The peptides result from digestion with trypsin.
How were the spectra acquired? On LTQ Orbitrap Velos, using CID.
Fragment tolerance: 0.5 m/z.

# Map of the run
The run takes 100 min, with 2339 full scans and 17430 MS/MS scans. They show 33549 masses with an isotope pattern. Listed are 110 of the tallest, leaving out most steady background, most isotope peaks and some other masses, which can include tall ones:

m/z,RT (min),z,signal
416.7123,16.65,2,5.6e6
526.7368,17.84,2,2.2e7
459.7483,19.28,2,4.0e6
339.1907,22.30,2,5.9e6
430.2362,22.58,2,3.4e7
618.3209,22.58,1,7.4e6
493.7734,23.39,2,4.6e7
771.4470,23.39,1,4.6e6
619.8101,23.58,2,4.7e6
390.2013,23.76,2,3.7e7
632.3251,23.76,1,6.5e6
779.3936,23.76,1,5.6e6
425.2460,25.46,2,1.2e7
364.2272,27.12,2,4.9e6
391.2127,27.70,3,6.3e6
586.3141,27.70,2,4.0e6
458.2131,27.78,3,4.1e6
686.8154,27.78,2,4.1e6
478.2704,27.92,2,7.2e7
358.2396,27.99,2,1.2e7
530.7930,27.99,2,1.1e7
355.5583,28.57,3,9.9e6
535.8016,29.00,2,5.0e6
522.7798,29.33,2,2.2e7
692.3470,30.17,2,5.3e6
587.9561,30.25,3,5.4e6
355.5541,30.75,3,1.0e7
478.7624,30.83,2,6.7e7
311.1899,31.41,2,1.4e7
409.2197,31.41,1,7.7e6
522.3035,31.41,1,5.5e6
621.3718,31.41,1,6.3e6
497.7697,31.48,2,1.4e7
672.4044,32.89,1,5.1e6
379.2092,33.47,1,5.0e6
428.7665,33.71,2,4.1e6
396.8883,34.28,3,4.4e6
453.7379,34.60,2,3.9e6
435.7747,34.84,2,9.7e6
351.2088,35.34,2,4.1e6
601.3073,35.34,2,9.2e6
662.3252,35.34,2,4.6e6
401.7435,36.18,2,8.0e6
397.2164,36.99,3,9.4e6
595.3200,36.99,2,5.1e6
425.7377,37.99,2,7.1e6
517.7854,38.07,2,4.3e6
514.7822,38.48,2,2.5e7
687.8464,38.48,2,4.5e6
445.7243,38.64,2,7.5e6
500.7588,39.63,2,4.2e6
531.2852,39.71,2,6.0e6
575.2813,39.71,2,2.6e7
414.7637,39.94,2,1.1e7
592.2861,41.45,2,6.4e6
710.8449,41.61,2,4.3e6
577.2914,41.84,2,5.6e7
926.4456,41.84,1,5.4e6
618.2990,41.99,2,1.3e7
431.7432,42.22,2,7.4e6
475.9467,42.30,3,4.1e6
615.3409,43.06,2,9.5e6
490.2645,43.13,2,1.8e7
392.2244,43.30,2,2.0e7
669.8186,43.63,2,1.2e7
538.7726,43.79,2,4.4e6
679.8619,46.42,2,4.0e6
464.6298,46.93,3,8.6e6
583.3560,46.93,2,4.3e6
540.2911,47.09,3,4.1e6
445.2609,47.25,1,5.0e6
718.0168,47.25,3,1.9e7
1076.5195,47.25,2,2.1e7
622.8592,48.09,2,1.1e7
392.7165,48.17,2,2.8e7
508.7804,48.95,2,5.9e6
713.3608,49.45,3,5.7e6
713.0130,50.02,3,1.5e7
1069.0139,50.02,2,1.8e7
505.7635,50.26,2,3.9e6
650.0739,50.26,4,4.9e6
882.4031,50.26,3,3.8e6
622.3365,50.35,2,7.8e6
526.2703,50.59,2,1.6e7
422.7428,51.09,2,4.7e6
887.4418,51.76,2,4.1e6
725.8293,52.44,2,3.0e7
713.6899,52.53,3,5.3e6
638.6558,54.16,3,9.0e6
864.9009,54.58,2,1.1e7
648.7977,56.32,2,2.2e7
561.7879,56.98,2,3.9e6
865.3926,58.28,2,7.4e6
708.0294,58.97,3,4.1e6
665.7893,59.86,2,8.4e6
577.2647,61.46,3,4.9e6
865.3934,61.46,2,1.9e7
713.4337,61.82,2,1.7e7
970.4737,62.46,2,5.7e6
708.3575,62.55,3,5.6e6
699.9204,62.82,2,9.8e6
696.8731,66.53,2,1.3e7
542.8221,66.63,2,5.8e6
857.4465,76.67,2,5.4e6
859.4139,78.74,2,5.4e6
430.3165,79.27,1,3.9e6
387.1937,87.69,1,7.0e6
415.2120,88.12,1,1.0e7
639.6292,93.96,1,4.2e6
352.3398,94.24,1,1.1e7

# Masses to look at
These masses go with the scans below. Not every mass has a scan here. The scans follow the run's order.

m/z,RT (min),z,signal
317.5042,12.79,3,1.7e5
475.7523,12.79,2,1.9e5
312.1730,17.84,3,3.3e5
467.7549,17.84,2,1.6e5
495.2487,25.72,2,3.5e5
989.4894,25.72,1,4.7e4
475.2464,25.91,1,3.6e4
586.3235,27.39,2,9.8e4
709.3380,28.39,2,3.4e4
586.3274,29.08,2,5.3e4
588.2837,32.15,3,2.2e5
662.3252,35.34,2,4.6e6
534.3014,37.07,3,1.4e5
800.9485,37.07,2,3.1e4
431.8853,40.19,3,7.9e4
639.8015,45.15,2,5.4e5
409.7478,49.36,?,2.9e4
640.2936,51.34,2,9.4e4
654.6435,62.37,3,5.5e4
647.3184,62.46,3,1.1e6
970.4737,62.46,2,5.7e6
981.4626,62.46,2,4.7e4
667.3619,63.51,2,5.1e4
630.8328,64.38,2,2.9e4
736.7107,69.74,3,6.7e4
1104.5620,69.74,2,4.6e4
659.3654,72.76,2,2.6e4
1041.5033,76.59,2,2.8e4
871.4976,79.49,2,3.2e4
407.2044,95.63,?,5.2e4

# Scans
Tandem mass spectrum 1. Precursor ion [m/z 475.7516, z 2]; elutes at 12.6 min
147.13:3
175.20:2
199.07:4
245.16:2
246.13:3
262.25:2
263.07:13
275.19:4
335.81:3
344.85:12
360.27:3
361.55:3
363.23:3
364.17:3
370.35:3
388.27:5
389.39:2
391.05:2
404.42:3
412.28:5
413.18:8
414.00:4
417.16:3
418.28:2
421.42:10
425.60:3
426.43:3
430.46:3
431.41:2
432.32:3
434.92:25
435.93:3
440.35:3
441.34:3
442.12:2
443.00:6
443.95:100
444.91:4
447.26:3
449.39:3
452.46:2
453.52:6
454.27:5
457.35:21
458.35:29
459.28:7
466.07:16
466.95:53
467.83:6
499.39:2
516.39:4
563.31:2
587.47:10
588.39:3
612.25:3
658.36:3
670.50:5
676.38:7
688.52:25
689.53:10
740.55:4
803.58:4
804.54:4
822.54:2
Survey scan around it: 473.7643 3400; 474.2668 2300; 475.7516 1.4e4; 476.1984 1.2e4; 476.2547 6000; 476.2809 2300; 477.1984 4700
Ranking:
  M(ox)DTAQLKK | 0.99
Ions assigned: 147.13 [y1] | 245.16 [b2-H2O] | 263.07 [b2] | 275.19 [y2] | 344.85 [y6++] | 364.17 [b3] | 370.35 [y3-H2O] | 388.27 [y3] | 417.16 [b4-H2O] | 466.95 [prec-H2O++] | 499.39 [y4-NH3] | 516.39 [y4] | 563.31 [b5] | 587.47 [y5] | 588.39 [y5 iso1] | 658.36 [b6-H2O] | 670.50 [y6-H2O] | 676.38 [b6] | 688.52 [y6] | 689.53 [y6 iso1] | 803.58 [y7] | 804.54 [b7]

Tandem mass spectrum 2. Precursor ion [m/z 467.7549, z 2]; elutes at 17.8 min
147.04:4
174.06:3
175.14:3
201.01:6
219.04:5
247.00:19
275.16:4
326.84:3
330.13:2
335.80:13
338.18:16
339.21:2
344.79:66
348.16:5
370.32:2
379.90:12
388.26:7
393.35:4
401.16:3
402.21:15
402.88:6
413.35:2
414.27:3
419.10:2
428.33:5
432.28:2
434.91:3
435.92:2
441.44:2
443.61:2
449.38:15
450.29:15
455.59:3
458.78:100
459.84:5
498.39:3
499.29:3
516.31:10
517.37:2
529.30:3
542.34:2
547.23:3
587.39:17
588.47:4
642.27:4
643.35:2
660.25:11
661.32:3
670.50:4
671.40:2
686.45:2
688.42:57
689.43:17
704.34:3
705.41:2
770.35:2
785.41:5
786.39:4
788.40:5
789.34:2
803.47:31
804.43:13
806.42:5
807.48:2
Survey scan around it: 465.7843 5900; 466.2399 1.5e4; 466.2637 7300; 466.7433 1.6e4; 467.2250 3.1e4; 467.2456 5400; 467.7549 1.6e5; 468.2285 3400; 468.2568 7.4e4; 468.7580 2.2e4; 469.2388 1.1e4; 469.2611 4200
Against scan 1, this peptide measures about 15.99 Da lighter. Shared peaks include that scan's y1, y2, y3, y4, y5, y6, y6++ and y7. Shifted by that mass: scan 1's b2 to 247.00, b3 to 348.16, b5 to 547.23, b6 to 660.25, b7 to 788.40.
Ranking:
  MDTAQLKK | 0.99
Ions assigned: 147.04 [y1] | 219.04 [a2] | 247.00 [b2] | 275.16 [y2] | 330.13 [b3-H2O] | 335.80 [y6-H2O++] | 344.79 [y6++] | 348.16 [b3] | 370.32 [y3-H2O] | 388.26 [y3] | 401.16 [b4-H2O] | 402.21 [y7++] | 419.10 [b4] | 458.78 [prec-H2O++] | 499.29 [y4-NH3] | 516.31 [y4] | 517.37 [y4 iso1] | 547.23 [b5] | 587.39 [y5] | 588.47 [y5 iso1] | 642.27 [b6-H2O] | 660.25 [b6] | 661.32 [b6 iso1] | 670.50 [y6-H2O] | 688.42 [y6] | 689.43 [y6 iso1] | 770.35 [b7-H2O] | 785.41 [y7-H2O] | 788.40 [b7] | 789.34 [b7 iso1] | 803.47 [y7] | 804.43 [y7 iso1]

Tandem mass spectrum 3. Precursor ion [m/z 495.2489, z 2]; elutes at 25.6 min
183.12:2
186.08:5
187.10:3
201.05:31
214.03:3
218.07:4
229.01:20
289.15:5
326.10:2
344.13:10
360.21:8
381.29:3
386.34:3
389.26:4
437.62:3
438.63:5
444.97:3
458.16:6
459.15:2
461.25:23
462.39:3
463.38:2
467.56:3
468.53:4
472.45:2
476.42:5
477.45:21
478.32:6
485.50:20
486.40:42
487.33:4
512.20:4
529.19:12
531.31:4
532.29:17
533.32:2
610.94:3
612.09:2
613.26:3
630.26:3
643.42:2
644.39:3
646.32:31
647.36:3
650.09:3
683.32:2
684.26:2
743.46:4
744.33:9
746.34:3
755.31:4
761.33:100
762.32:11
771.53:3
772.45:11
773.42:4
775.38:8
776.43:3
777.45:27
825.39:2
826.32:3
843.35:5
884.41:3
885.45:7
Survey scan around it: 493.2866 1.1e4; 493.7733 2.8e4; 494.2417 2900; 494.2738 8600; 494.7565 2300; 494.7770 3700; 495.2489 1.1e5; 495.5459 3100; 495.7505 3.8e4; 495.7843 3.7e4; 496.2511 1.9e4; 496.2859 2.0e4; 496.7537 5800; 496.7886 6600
Ranking:
  DLDNATAAAK | 0.99
Ions assigned: 201.05 [a2] | 218.07 [y2] | 229.01 [b2] | 289.15 [y3] | 326.10 [b3-H2O] | 344.13 [b3] | 360.21 [y4] | 458.16 [b4] | 459.15 [b4 iso1] | 461.25 [y5] | 462.39 [y5 iso1] | 486.40 [prec-H2O++] | 512.20 [b5-NH3] | 529.19 [b5] | 532.29 [y6] | 533.32 [y6 iso1] | 613.26 [b6-NH3] | 630.26 [b6] | 646.32 [y7] | 647.36 [y7 iso1] | 683.32 [b7-H2O] | 684.26 [b7-NH3] | 744.33 [y8-NH3 or a8] | 755.31 [b8-NH3] | 761.33 [y8] | 762.32 [y8 iso1] | 772.45 [b8] | 773.42 [b8 iso1] | 825.39 [b9-H2O] | 826.32 [b9-NH3] | 843.35 [b9]

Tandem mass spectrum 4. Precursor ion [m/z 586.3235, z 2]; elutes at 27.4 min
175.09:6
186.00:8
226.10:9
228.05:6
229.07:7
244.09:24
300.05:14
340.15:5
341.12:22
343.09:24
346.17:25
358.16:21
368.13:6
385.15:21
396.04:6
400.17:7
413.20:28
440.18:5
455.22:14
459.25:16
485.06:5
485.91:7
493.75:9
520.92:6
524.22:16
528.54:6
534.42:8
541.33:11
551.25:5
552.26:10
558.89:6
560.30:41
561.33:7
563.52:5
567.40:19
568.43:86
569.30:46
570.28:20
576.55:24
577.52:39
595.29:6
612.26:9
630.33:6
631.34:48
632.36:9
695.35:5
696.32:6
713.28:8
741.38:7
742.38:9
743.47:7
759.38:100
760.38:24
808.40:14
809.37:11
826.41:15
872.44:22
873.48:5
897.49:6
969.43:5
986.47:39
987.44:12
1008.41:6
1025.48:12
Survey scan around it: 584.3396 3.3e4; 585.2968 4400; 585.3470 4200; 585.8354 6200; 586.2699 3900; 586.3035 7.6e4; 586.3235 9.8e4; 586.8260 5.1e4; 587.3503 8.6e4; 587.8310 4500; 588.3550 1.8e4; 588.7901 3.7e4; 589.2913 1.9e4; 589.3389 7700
Ranking:
  GQNIQATIAQK | 0.70
  GQNIQATLAQK | 0.30
Ions assigned (best match): 186.00 [b2] | 300.05 [b3] | 346.17 [y3] | 385.15 [a4] | 396.04 [b4-NH3] | 413.20 [b4] | 459.25 [y4] | 493.75 [y9++] | 524.22 [b5-NH3] | 541.33 [b5] | 560.30 [y5] | 561.33 [y5 iso1] | 577.52 [prec-H2O++] | 595.29 [b6-NH3] | 612.26 [b6] | 631.34 [y6] | 632.36 [y6 iso1] | 695.35 [b7-H2O] | 696.32 [b7-NH3] | 713.28 [b7] | 741.38 [y7-H2O] | 742.38 [y7-NH3] | 759.38 [y7] | 760.38 [y7 iso1] | 808.40 [b8-H2O] | 826.41 [b8] | 872.44 [y8] | 873.48 [y8 iso1] | 897.49 [b9] | 969.43 [y9-NH3] | 986.47 [y9] | 987.44 [y9 iso1] | 1008.41 [b10-NH3] | 1025.48 [b10]

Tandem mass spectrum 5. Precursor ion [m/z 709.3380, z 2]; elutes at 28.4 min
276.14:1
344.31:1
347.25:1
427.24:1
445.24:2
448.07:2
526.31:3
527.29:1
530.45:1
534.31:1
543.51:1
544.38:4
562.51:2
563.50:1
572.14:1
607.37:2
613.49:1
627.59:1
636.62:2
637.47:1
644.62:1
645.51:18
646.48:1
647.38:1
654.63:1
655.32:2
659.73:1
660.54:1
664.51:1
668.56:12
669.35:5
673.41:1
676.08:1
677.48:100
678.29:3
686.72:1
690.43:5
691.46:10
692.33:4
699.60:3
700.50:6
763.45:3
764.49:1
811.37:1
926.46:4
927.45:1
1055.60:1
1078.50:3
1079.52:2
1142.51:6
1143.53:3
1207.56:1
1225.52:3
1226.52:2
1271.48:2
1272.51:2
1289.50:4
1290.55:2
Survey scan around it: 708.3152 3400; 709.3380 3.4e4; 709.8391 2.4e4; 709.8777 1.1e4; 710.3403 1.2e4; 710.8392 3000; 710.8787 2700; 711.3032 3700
Ranking:
  KM(ox)SEYGVM(ox)LAEK | 0.99
Ions assigned: 645.51 [y11++] | 700.50 [prec-H2O++] | 763.45 [y7] | 764.49 [y7 iso1] | 926.46 [y8] | 927.45 [y8 iso1] | 1289.50 [y11] | 1290.55 [y11 iso1]

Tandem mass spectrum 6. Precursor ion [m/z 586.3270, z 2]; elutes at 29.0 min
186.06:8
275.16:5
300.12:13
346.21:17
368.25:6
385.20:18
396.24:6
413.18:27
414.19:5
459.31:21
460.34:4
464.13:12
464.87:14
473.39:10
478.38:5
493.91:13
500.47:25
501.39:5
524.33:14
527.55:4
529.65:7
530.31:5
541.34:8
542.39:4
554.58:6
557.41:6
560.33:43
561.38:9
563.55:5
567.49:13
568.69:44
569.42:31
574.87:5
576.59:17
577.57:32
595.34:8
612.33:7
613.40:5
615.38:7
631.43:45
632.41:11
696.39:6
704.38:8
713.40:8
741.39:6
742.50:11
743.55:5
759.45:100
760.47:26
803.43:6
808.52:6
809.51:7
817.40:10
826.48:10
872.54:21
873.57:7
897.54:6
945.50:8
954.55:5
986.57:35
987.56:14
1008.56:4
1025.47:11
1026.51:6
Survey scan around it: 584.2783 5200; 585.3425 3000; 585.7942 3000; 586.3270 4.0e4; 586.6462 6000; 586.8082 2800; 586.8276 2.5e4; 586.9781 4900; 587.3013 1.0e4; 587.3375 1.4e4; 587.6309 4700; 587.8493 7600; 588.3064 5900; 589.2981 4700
Ranking:
  GQNIQATIAQK | 0.70
  GQNIQATLAQK | 0.30
Ions assigned (best match): 186.06 [b2] | 275.16 [y2] | 300.12 [b3] | 346.21 [y3] | 385.20 [a4] | 396.24 [b4-NH3] | 413.18 [b4] | 414.19 [b4 iso1] | 459.31 [y4] | 460.34 [y4 iso1] | 493.91 [y9++] | 524.33 [b5-NH3] | 541.34 [b5] | 560.33 [y5] | 561.38 [y5 iso1] | 577.57 [prec-H2O++] | 595.34 [b6-NH3] | 612.33 [b6] | 631.43 [y6] | 632.41 [y6 iso1] | 696.39 [b7-NH3] | 713.40 [b7] | 741.39 [y7-H2O] | 742.50 [y7-NH3] | 743.55 [y7-NH3 iso1] | 759.45 [y7] | 760.47 [y7 iso1] | 808.52 [b8-H2O] | 809.51 [b8-NH3] | 826.48 [b8] | 872.54 [y8] | 873.57 [y8 iso1] | 897.54 [b9] | 986.57 [y9] | 987.56 [y9 iso1] | 1008.56 [b10-NH3] | 1025.47 [b10] | 1026.51 [b10 iso1]

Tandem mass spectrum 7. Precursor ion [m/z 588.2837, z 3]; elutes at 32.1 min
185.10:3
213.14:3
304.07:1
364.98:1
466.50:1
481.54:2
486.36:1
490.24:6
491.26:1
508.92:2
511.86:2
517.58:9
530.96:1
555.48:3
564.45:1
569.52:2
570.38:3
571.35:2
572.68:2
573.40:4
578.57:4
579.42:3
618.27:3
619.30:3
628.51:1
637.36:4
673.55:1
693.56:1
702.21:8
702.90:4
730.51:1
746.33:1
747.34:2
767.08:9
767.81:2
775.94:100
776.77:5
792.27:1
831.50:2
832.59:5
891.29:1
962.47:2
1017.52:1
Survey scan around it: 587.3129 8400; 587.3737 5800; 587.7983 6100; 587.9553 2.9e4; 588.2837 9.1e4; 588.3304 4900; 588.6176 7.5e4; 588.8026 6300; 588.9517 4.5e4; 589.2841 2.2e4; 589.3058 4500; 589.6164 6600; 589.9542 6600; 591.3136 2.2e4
Ranking:
  VLFGREEGQQQ(deam)GEER | 0.55
  VLFGREEGQ(deam)QQGEER | 0.30
  VLFGREEGQQ(deam)QGEER | 0.10
Ions assigned (best match): 185.10 [a2] | 213.14 [b2] | 490.24 [y4] | 491.26 [y4 iso1] | 508.92 [b9++] | 517.58 [y13+++] | 572.68 [b10++] | 573.40 [b5] | 637.36 [b11++] | 702.21 [y12++] | 747.34 [y6] | 767.08 [y13-H2O++] | 775.94 [y13++] | 831.50 [b7] | 832.59 [y14++]

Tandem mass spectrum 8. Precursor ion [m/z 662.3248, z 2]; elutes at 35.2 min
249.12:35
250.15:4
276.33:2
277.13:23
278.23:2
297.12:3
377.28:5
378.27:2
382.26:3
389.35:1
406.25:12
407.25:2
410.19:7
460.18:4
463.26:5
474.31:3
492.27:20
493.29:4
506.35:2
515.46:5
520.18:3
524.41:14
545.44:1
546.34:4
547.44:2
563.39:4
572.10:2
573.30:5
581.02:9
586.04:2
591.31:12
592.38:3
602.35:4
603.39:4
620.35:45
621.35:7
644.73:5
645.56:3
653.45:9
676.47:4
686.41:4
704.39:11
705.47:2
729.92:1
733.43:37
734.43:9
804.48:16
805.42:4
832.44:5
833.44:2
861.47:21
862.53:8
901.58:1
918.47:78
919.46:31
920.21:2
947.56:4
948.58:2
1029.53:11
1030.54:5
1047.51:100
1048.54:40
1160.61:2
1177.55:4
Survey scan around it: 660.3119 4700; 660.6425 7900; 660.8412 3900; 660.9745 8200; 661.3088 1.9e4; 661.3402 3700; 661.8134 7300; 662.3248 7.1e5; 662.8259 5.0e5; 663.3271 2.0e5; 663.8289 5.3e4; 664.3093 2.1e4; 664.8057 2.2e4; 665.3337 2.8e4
Ranking:
  YLEGGAIQDTEK | 0.99
Ions assigned: 249.12 [a2] | 276.33 [y2] | 277.13 [b2] | 377.28 [y3] | 406.25 [b3] | 407.25 [b3 iso1] | 463.26 [b4] | 474.31 [y4-H2O] | 492.27 [y4] | 493.29 [y4 iso1] | 520.18 [b5] | 524.41 [y10++] | 563.39 [a6] | 573.30 [b6-H2O] | 581.02 [y11++] | 591.31 [b6] | 592.38 [b6 iso1] | 602.35 [y5-H2O] | 603.39 [y5-NH3] | 620.35 [y5] | 621.35 [y5 iso1] | 653.45 [prec-H2O++] | 676.47 [a7] | 686.41 [b7-H2O] | 704.39 [b7] | 705.47 [b7 iso1] | 733.43 [y6] | 734.43 [y6 iso1] | 804.48 [y7] | 805.42 [y7 iso1] | 832.44 [b8] | 833.44 [b8 iso1] | 861.47 [y8] | 862.53 [y8 iso1] | 918.47 [y9] | 919.46 [y9 iso1] | 947.56 [b9] | 948.58 [b9 iso1] | 1029.53 [y10-H2O] | 1047.51 [y10] | 1177.55 [b11]

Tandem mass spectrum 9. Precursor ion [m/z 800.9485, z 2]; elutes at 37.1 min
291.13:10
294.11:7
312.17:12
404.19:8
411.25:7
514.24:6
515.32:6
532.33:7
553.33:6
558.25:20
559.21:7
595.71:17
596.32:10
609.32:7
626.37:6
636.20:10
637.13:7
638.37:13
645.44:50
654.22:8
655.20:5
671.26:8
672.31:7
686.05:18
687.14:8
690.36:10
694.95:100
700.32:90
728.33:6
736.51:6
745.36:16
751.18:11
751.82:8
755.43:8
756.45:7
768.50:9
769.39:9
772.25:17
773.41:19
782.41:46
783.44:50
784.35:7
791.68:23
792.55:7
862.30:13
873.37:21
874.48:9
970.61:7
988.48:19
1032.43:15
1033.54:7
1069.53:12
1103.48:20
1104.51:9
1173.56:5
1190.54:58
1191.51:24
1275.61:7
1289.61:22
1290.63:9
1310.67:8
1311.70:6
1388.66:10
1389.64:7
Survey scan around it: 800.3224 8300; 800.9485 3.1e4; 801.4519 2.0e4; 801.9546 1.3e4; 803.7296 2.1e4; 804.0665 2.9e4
Ranking:
  VLVVSDDKNVQLSGK | 0.99
Ions assigned: 291.13 [y3] | 294.11 [b3-H2O] | 312.17 [b3] | 404.19 [y4] | 411.25 [b4] | 514.24 [y5-H2O] | 532.33 [y5] | 595.71 [y11++] | 645.44 [y12++] | 686.05 [y13-H2O++] | 694.95 [y13++] | 700.32 [a7] | 745.36 [y7] | 751.82 [y14++] | 873.37 [y8] | 874.48 [y8 iso1] | 988.48 [y9] | 1069.53 [b10] | 1103.48 [y10] | 1104.51 [y10 iso1] | 1173.56 [y11-NH3] | 1190.54 [y11] | 1191.51 [y11 iso1] | 1289.61 [y12] | 1290.63 [y12 iso1] | 1310.67 [b12] | 1311.70 [b12 iso1] | 1388.66 [y13] | 1389.64 [y13 iso1]

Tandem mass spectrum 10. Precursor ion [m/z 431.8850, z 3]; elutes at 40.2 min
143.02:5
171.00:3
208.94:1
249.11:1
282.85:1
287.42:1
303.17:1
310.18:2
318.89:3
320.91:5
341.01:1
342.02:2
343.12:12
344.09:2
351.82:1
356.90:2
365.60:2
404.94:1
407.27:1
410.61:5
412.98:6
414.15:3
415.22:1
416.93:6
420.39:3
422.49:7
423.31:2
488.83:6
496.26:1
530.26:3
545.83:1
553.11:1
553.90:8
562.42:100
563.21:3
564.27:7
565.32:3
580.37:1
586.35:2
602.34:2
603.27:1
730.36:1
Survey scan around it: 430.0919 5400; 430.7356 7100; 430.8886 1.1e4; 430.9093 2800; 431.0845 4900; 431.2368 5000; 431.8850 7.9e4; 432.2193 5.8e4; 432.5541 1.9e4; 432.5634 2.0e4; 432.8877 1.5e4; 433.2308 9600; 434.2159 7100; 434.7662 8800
Ranking:
  GLM(ox)HFQFNVGK | 0.99
Ions assigned: 143.02 [a2] | 171.00 [b2] | 420.39 [y7++] | 488.83 [y8++] | 562.42 [y9++] | 564.27 [y5] | 565.32 [y5 iso1] | 602.34 [b5] | 603.27 [b5 iso1]

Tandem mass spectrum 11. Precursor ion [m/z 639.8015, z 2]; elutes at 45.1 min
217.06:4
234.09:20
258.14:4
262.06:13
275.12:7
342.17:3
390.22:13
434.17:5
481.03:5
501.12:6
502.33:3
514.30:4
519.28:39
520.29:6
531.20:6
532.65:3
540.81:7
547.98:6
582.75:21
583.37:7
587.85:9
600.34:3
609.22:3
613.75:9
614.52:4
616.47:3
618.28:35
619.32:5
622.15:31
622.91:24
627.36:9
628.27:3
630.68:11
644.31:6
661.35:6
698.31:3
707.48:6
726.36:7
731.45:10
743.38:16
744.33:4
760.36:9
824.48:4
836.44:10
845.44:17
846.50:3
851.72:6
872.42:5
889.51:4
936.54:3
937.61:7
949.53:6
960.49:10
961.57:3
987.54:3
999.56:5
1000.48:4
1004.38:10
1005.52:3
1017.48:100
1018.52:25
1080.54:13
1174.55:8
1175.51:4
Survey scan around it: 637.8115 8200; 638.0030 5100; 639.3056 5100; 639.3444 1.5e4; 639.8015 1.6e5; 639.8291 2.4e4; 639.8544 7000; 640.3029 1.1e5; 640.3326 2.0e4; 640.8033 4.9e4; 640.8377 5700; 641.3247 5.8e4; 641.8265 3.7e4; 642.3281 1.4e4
Ranking:
  NFGDNLVEDQK | 0.99
Ions assigned: 234.09 [a2] | 258.14 [y2-NH3] | 262.06 [b2] | 275.12 [y2] | 390.22 [y3] | 434.17 [b4] | 519.28 [y4] | 531.20 [b5-NH3] | 582.75 [y10++] | 600.34 [y5-H2O] | 618.28 [y5] | 619.32 [y5 iso1] | 630.68 [prec-H2O++] | 644.31 [b6-NH3] | 661.35 [b6] | 731.45 [y6] | 743.38 [b7-NH3] | 744.33 [b7-NH3 iso1] | 760.36 [b7] | 845.44 [y7] | 846.50 [y7 iso1] | 872.42 [b8-NH3] | 889.51 [b8] | 960.49 [y8] | 961.57 [y8 iso1] | 999.56 [y9-H2O] | 1004.38 [b9] | 1005.52 [b9 iso1] | 1017.48 [y9] | 1018.52 [y9 iso1]

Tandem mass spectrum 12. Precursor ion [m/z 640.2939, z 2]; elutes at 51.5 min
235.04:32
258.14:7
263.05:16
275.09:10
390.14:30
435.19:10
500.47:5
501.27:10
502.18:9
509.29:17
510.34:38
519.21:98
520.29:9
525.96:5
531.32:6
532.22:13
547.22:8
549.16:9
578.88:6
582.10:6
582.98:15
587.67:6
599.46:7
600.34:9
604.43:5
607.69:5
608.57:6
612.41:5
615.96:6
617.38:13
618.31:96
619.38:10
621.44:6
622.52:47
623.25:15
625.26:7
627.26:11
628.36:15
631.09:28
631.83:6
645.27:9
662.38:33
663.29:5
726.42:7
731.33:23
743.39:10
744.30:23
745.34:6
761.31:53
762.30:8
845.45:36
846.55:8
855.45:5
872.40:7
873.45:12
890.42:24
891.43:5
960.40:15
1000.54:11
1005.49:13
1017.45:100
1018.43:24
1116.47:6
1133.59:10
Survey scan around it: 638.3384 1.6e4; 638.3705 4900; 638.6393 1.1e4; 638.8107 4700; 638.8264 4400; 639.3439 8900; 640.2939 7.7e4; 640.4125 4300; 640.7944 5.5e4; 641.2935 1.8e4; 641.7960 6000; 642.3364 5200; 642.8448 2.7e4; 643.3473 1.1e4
Relative to scan 11, this peptide measures about 0.98 Da heavier. Shared peaks include scan 11's y3, y4, y5, y6, y7, y8, y9 and y10++.
Ranking:
  N(deam)FGDNLVEDQK | 0.98
Ions assigned: 235.04 [a2] | 258.14 [y2-NH3] | 263.05 [b2] | 275.09 [y2] | 390.14 [y3] | 435.19 [b4] | 501.27 [y4-H2O] | 509.29 [y9++] | 519.21 [y4] | 520.29 [y4 iso1] | 532.22 [b5-NH3] | 549.16 [b5] | 582.98 [y10++] | 600.34 [y5-H2O] | 618.31 [y5] | 619.38 [y5 iso1] | 631.09 [prec-H2O++] | 645.27 [b6-NH3] | 662.38 [b6] | 663.29 [b6 iso1] | 731.33 [y6] | 743.39 [b7-H2O] | 744.30 [b7-NH3] | 745.34 [b7-NH3 iso1] | 761.31 [b7] | 762.30 [b7 iso1] | 845.45 [y7] | 846.55 [y7 iso1] | 872.40 [b8-H2O] | 890.42 [b8] | 891.43 [b8 iso1] | 960.40 [y8] | 1005.49 [b9] | 1017.45 [y9] | 1018.43 [y9 iso1] | 1116.47 [b10-NH3] | 1133.59 [b10]

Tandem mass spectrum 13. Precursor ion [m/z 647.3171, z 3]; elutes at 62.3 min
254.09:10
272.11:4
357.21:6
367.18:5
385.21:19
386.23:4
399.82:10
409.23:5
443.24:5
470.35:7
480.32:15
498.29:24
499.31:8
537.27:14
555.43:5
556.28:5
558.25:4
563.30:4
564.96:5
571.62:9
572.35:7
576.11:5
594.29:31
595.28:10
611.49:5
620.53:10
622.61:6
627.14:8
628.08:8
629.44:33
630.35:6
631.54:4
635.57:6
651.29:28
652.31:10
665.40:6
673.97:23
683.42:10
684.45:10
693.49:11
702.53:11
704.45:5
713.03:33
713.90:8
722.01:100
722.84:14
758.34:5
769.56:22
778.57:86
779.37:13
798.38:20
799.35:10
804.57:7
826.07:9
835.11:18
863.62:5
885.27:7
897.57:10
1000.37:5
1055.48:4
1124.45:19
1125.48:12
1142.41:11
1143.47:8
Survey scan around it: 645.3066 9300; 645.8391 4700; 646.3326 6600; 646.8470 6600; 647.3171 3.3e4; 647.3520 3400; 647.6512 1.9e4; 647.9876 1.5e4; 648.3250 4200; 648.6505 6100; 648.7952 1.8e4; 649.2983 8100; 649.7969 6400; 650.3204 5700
Ranking:
  ASIILGQEQDSFGGGFDAK | 0.99
Ions assigned: 254.09 [b3-H2O] | 272.11 [b3] | 357.21 [a4] | 367.18 [b4-H2O] | 385.21 [b4] | 386.23 [b4 iso1] | 399.82 [y8++] | 443.24 [y9++] | 470.35 [a5] | 480.32 [y4 or b5-H2O] | 498.29 [b5] | 499.31 [b5 iso1] | 537.27 [y5] | 555.43 [b6] | 564.96 [y11++] | 594.29 [y6] | 595.28 [y6 iso1] | 629.44 [y12++] | 651.29 [y7] | 652.31 [y7 iso1] | 673.97 [b13++] | 683.42 [b7] | 693.49 [y13++ or b14-H2O++] | 702.53 [b14++] | 713.03 [y14-H2O++] | 722.01 [y14++] | 769.56 [y15-H2O++] | 778.57 [y15++] | 798.38 [y8] | 799.35 [y8 iso1] | 804.57 [b16++] | 826.07 [y16-H2O++] | 835.11 [y16++] | 885.27 [y9] | 897.57 [b18++] | 1000.37 [y10] | 1055.48 [b10]

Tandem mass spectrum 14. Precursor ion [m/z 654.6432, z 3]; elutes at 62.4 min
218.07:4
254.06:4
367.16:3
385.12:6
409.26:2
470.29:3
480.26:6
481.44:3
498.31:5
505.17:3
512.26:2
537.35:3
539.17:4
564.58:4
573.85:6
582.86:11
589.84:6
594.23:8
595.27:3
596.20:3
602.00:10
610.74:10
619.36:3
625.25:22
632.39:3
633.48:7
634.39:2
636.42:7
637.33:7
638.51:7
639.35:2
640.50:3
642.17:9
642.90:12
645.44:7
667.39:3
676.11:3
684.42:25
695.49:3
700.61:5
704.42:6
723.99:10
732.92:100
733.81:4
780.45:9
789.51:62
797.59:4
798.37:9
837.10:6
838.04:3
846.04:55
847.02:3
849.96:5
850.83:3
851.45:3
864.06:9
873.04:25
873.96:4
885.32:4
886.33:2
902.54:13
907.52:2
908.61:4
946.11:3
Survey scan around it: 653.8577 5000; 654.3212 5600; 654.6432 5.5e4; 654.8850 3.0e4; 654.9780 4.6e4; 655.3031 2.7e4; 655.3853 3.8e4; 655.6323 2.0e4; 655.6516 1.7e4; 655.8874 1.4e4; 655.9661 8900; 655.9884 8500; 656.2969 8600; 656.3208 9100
Relative to scan 13, the neutral mass is about 21.98 Da heavier. Recurring here: scan 13's b4, b5, y6, y8 and y9. Shifted by that mass, divided by the ion's charge: scan 13's y14++ to 732.92, y15++ to 789.51, y16++ to 846.04.
Ranking:
  ASIILGQEQDSFGGGFDAK and a sodium ion in place of a proton (+21.982 Da), position not fixed by the fragments | 0.90
Ions assigned: 218.07 [y2] | 385.12 [b4] | 498.31 [b5] | 582.86 [b11++] | 594.23 [y6] | 595.27 [y6 iso1] | 723.99 [y14-H2O++] | 732.92 [y14++] | 780.45 [y8-H2O or y15-H2O++] | 789.51 [y15++] | 798.37 [y8] | 846.04 [y16++] | 864.06 [b17-H2O++] | 873.04 [b17++] | 885.32 [y9] | 886.33 [y9 iso1] | 902.54 [y17++] | 946.11 [y18++]

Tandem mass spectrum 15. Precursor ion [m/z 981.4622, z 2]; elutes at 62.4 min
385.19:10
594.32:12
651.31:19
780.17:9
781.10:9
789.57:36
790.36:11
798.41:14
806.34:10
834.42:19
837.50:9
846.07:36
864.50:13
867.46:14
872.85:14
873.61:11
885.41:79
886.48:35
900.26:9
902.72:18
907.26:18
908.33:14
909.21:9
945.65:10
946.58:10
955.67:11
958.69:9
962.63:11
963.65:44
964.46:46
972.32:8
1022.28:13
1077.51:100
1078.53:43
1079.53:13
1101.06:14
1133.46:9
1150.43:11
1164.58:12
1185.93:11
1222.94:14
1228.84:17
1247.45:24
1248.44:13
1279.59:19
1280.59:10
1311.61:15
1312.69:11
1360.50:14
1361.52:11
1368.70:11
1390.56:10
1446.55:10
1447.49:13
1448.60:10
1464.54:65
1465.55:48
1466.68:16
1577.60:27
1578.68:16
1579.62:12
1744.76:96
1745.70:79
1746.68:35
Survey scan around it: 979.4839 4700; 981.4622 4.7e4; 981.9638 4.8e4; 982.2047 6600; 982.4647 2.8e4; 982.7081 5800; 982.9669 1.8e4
The same neutral mass as scan 14, at another charge and at about the same time. Shared peaks include that scan's b4, y6, y8, y9, y15++, y16++ and y17++.
Ranking:
  ASIILGQEQDSFGGGFDAK + a sodium ion in place of a proton (+21.982 Da) (site open) | 0.90
Ions assigned: 385.19 [b4] | 594.32 [y6] | 651.31 [y7] | 789.57 [y15++] | 798.41 [y8] | 806.34 [a8] | 834.42 [b8] | 846.07 [y16++] | 885.41 [y9] | 886.48 [y9 iso1] | 902.72 [y17++] | 962.63 [b9] | 972.32 [prec-H2O++] | 1077.51 [b10] | 1078.53 [b10 iso1] | 1164.58 [b11] | 1279.59 [y12] | 1280.59 [y12 iso1] | 1311.61 [b12] | 1312.69 [b12 iso1] | 1368.70 [b13] | 1390.56 [y13-NH3] | 1446.55 [y14-H2O] | 1464.54 [y14] | 1465.55 [y14 iso1] | 1577.60 [y15] | 1578.68 [y15 iso1] | 1744.76 [b17] | 1745.70 [b17 iso1]

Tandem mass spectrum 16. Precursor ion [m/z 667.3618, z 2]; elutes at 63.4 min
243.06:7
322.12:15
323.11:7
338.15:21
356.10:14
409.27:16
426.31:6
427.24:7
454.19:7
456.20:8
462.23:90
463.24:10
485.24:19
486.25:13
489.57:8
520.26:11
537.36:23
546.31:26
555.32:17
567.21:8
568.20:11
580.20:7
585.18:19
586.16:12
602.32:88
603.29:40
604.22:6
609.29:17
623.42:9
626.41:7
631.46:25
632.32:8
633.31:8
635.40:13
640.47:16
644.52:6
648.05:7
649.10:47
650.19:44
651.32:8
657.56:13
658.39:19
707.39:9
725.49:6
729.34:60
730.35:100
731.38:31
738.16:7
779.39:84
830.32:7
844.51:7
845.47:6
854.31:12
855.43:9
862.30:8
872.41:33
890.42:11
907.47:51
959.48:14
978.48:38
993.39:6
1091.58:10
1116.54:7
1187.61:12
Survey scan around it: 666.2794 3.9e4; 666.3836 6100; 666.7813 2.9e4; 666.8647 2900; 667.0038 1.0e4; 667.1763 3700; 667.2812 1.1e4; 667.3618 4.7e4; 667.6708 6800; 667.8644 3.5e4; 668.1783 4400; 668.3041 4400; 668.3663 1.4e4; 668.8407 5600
Ranking:
  ELLAQLGM(ox)PFAK | 0.99
Ions assigned: 243.06 [b2] | 338.15 [b3-H2O] | 356.10 [b3] | 409.27 [b4-H2O] | 427.24 [b4] | 454.19 [y8++] | 462.23 [y4] | 463.24 [y4 iso1] | 537.36 [b5-H2O] | 546.31 [y10++] | 555.32 [b5] | 609.29 [y5] | 658.39 [prec-H2O++] | 707.39 [b7-H2O] | 725.49 [b7] | 779.39 [y7] | 844.51 [a8] | 872.41 [b8] | 890.42 [y8-NH3] | 907.47 [y8] | 978.48 [y9] | 1091.58 [y10] | 1116.54 [b10] | 1187.61 [b11]

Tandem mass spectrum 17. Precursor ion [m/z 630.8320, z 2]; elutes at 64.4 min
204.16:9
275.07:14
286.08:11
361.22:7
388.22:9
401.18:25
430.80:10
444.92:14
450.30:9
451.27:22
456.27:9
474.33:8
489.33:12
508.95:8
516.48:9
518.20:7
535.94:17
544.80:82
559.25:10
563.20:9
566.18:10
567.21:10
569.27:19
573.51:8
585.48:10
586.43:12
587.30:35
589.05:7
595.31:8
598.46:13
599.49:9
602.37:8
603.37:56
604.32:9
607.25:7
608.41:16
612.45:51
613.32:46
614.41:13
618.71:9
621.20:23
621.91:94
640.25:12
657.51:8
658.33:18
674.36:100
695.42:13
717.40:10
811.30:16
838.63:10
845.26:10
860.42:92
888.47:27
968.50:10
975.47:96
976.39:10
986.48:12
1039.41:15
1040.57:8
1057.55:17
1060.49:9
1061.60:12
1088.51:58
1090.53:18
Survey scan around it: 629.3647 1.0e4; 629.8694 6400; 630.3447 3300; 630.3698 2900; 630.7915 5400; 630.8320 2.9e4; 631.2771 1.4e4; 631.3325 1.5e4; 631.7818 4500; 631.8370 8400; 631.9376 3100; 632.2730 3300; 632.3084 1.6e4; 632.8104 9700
Ranking:
  TALDWANTLAGK | 0.99
Ions assigned: 204.16 [y2] | 275.07 [y3] | 286.08 [b3] | 388.22 [y4] | 401.18 [b4] | 430.80 [y8++] | 489.33 [y5] | 544.80 [y10++] | 559.25 [a5] | 569.27 [b5-H2O] | 587.30 [b5] | 603.37 [y6] | 604.32 [y6 iso1] | 621.91 [prec-H2O++] | 640.25 [b6-H2O] | 658.33 [b6] | 674.36 [y7] | 860.42 [y8] | 968.50 [b9-H2O] | 975.47 [y9] | 976.39 [y9 iso1] | 986.48 [b9] | 1039.41 [b10-H2O] | 1040.57 [b10-H2O iso1] | 1057.55 [b10] | 1088.51 [y10]

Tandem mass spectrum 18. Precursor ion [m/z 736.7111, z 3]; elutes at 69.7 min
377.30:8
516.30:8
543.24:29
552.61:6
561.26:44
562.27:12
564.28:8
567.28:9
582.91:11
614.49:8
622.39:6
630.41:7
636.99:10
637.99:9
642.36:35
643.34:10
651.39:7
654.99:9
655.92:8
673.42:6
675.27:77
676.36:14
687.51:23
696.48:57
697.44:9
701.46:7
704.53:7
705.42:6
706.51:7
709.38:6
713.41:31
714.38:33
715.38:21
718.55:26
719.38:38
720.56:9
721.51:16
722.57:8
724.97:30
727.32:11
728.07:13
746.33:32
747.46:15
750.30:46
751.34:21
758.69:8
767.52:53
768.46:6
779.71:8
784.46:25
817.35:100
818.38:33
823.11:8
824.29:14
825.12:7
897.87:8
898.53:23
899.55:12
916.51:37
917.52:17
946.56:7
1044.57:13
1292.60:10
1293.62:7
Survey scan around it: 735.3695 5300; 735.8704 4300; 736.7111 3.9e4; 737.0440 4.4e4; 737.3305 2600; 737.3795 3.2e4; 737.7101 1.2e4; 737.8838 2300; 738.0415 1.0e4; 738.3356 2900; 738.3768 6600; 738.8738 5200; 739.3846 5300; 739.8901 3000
Ranking:
  ITDSFSVPVFAQVAANPSTEK | 0.99
Ions assigned: 377.30 [y3] | 543.24 [y5-H2O] | 561.26 [y5] | 562.27 [y5 iso1] | 564.28 [b5] | 582.91 [b11++] | 651.39 [b6] | 675.27 [y6] | 676.36 [y6 iso1] | 687.51 [b13-H2O++] | 696.48 [b13++] | 746.33 [y7] | 747.46 [y7 iso1] | 750.30 [b7] | 751.34 [b7 iso1] | 767.52 [b15++] | 779.71 [y15++] | 817.35 [y8] | 818.38 [y8 iso1] | 823.11 [y16++] | 824.29 [b16++] | 916.51 [y9 or b18++] | 946.56 [b9] | 1044.57 [y10] | 1292.60 [b12] | 1293.62 [b12 iso1]

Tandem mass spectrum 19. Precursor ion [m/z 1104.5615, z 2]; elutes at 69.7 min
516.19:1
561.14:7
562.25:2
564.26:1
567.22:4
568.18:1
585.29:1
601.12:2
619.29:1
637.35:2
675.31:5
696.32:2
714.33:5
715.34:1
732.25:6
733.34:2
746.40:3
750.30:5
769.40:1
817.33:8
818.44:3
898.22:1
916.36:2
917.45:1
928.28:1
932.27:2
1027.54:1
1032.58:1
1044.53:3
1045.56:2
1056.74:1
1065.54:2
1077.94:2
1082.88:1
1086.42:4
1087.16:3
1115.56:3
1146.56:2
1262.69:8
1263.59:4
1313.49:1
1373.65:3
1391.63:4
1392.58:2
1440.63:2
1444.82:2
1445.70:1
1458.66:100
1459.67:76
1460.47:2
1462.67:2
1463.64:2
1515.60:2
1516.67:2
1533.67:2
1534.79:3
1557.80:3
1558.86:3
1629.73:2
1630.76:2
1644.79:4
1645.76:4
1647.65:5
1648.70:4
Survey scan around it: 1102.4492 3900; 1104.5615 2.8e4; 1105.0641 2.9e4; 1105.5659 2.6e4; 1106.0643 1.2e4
The same neutral mass as scan 18, at another charge and at about the same time. The peaks in common include scan 18's b7, y5, y6, y7, y8 and y10.
Ranking:
  ITDSFSVPVFAQVAANPSTEK | 0.99
Ions assigned: 561.14 [y5] | 562.25 [y5 iso1] | 675.31 [y6] | 732.25 [b7-H2O] | 733.34 [b7-H2O iso1] | 746.40 [y7] | 750.30 [b7] | 817.33 [y8] | 818.44 [y8 iso1] | 1044.53 [y10] | 1045.56 [y10 iso1] | 1115.56 [y11] | 1262.69 [y12] | 1263.59 [y12 iso1] | 1373.65 [b13-H2O] | 1391.63 [b13] | 1392.58 [b13 iso1] | 1440.63 [y14-H2O] | 1458.66 [y14] | 1459.67 [y14 iso1] | 1462.67 [b14] | 1463.64 [b14 iso1] | 1516.67 [b15-NH3] | 1533.67 [b15] | 1557.80 [y15] | 1558.86 [y15 iso1] | 1629.73 [b16-H2O] | 1644.79 [y16] | 1645.76 [y16 iso1] | 1647.65 [b16] | 1648.70 [b16 iso1]

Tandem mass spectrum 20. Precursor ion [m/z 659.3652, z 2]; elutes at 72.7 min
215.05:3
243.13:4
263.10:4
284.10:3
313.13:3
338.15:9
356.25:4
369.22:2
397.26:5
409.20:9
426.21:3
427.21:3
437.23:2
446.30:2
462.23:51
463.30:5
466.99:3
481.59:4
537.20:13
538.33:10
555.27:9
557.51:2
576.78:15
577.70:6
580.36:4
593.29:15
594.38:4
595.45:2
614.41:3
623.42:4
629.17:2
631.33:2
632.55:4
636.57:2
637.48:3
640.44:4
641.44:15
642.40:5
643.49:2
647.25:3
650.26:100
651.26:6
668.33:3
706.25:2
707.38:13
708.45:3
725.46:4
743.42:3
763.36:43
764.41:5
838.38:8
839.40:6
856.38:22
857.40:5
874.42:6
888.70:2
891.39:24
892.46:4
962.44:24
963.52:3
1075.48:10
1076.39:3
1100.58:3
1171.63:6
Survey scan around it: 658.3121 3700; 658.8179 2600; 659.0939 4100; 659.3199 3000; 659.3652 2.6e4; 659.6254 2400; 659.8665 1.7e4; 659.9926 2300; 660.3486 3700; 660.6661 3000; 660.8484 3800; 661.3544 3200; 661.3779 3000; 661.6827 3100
Relative to scan 16, the neutral mass is about 15.99 Da lighter. The peaks in common include scan 16's b2, b3, b4, b5, b7 and y4. Shifted by that mass: that scan's b8 to 856.38, b10 to 1100.58, y5 to 593.29, y7 to 763.36, y8 to 891.39.
Ranking:
  ELLAQLGMPFAK | 0.99
Ions assigned: 215.05 [a2] | 243.13 [b2] | 338.15 [b3-H2O] | 356.25 [b3] | 409.20 [b4-H2O] | 427.21 [b4] | 446.30 [y8++] | 462.23 [y4] | 463.30 [y4 iso1] | 537.20 [b5-H2O] | 555.27 [b5] | 593.29 [y5] | 594.38 [y5 iso1] | 668.33 [b6] | 707.38 [b7-H2O] | 725.46 [b7] | 763.36 [y7] | 764.41 [y7 iso1] | 838.38 [b8-H2O] | 856.38 [b8] | 857.40 [b8 iso1] | 874.42 [y8-NH3] | 891.39 [y8] | 892.46 [y8 iso1] | 962.44 [y9] | 963.52 [y9 iso1] | 1075.48 [y10] | 1076.39 [y10 iso1] | 1100.58 [b10]

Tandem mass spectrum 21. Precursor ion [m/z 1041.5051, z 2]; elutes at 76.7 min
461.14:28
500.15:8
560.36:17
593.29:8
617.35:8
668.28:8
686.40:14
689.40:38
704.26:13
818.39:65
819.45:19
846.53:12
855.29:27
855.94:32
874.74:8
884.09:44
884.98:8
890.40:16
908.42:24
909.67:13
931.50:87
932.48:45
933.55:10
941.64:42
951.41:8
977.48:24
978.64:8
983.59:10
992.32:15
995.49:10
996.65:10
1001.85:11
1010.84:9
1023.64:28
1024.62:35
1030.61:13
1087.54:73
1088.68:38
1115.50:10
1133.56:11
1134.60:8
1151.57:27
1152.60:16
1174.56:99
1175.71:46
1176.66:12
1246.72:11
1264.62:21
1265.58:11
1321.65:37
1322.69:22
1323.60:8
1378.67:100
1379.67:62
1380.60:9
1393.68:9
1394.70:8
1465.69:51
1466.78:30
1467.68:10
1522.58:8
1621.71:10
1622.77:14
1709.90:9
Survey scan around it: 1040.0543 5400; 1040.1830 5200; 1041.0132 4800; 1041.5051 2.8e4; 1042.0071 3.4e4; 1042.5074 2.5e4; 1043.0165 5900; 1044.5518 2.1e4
Ranking:
  VTDGPFSGFSGVIEEVNAEK | 0.99
Ions assigned: 461.14 [y4] | 560.36 [y5] | 617.35 [b6] | 686.40 [b7-H2O] | 689.40 [y6] | 704.26 [b7] | 818.39 [y7] | 819.45 [y7 iso1] | 846.53 [y16-H2O++] | 884.09 [y17++] | 890.40 [b9-H2O] | 908.42 [b9] | 931.50 [y8] | 932.48 [y8 iso1] | 941.64 [y18++] | 977.48 [b10-H2O] | 978.64 [b10-H2O iso1] | 995.49 [b10] | 1030.61 [y9] | 1087.54 [y10] | 1088.68 [y10 iso1] | 1133.56 [b12-H2O] | 1134.60 [b12-H2O iso1] | 1151.57 [b12] | 1152.60 [b12 iso1] | 1174.56 [y11] | 1175.71 [y11 iso1] | 1264.62 [b13] | 1265.58 [b13 iso1] | 1321.65 [y12] | 1322.69 [y12 iso1] | 1378.67 [y13] | 1379.67 [y13 iso1] | 1393.68 [b14] | 1394.70 [b14 iso1] | 1465.69 [y14] | 1466.78 [y14 iso1] | 1522.58 [b15] | 1621.71 [b16] | 1709.90 [y16]

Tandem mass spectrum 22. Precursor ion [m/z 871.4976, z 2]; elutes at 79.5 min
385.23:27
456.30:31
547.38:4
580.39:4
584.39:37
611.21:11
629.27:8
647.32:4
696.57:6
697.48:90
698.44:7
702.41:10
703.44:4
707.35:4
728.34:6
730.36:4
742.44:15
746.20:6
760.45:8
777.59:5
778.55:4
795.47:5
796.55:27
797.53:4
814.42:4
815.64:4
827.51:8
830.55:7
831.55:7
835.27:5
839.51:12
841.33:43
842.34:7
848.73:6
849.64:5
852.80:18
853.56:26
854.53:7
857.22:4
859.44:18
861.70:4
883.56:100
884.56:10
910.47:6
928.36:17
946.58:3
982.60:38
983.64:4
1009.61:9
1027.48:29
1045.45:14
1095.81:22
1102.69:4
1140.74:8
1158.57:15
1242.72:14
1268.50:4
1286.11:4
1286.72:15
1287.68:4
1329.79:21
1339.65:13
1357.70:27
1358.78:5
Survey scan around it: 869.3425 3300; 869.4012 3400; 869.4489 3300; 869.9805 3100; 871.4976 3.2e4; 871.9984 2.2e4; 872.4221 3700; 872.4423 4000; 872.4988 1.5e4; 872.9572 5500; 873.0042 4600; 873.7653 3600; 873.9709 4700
Ranking:
  EGLLSM(ox)LVSVLQAPIR | 0.99
Ions assigned: 385.23 [y3] | 456.30 [y4] | 584.39 [y5] | 629.27 [b6-H2O] | 647.32 [b6] | 697.48 [y6] | 698.44 [y6 iso1] | 742.44 [b7-H2O] | 760.45 [b7] | 796.55 [y7] | 797.53 [y7 iso1] | 859.44 [b8] | 883.56 [y8] | 884.56 [y8 iso1] | 946.58 [b9] | 982.60 [y9] | 983.64 [y9 iso1] | 1027.48 [b10-H2O] | 1045.45 [b10] | 1095.81 [y10] | 1158.57 [b11] | 1242.72 [y11] | 1286.72 [b12] | 1287.68 [b12 iso1] | 1329.79 [y12] | 1339.65 [b13-H2O] | 1357.70 [b13] | 1358.78 [b13 iso1]

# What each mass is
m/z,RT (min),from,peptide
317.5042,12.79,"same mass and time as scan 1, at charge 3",M(ox)DTAQLKK
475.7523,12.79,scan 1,M(ox)DTAQLKK
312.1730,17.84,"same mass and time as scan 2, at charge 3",MDTAQLKK
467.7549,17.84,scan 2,MDTAQLKK
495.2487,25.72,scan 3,DLDNATAAAK
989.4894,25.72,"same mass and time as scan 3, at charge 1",DLDNATAAAK
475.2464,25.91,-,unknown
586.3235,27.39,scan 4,GQNIQATIAQK (I or L uncertain)
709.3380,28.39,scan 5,KM(ox)SEYGVM(ox)LAEK
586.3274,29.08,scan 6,GQNIQATIAQK (I or L uncertain)
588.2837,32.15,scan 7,VLFGREEGQQQ(deam)GEER (site uncertain)
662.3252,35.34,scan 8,YLEGGAIQDTEK
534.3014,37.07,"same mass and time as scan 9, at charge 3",VLVVSDDKNVQLSGK
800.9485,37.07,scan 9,VLVVSDDKNVQLSGK
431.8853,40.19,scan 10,GLM(ox)HFQFNVGK
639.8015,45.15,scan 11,NFGDNLVEDQK
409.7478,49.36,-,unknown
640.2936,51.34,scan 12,N(deam)FGDNLVEDQK
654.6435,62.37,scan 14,ASIILGQEQDSFGGGFDAK with a sodium ion in place of a proton (+21.982 Da); the site is not settled
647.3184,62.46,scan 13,ASIILGQEQDSFGGGFDAK
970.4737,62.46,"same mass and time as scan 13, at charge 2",ASIILGQEQDSFGGGFDAK
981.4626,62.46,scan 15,ASIILGQEQDSFGGGFDAK + a sodium ion in place of a proton (+21.982 Da) (site open)
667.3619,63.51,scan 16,ELLAQLGM(ox)PFAK
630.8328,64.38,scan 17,TALDWANTLAGK
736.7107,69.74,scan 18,ITDSFSVPVFAQVAANPSTEK
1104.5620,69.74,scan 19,ITDSFSVPVFAQVAANPSTEK
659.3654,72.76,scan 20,ELLAQLGMPFAK
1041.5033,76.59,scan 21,VTDGPFSGFSGVIEEVNAEK
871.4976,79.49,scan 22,EGLLSM(ox)LVSVLQAPIR
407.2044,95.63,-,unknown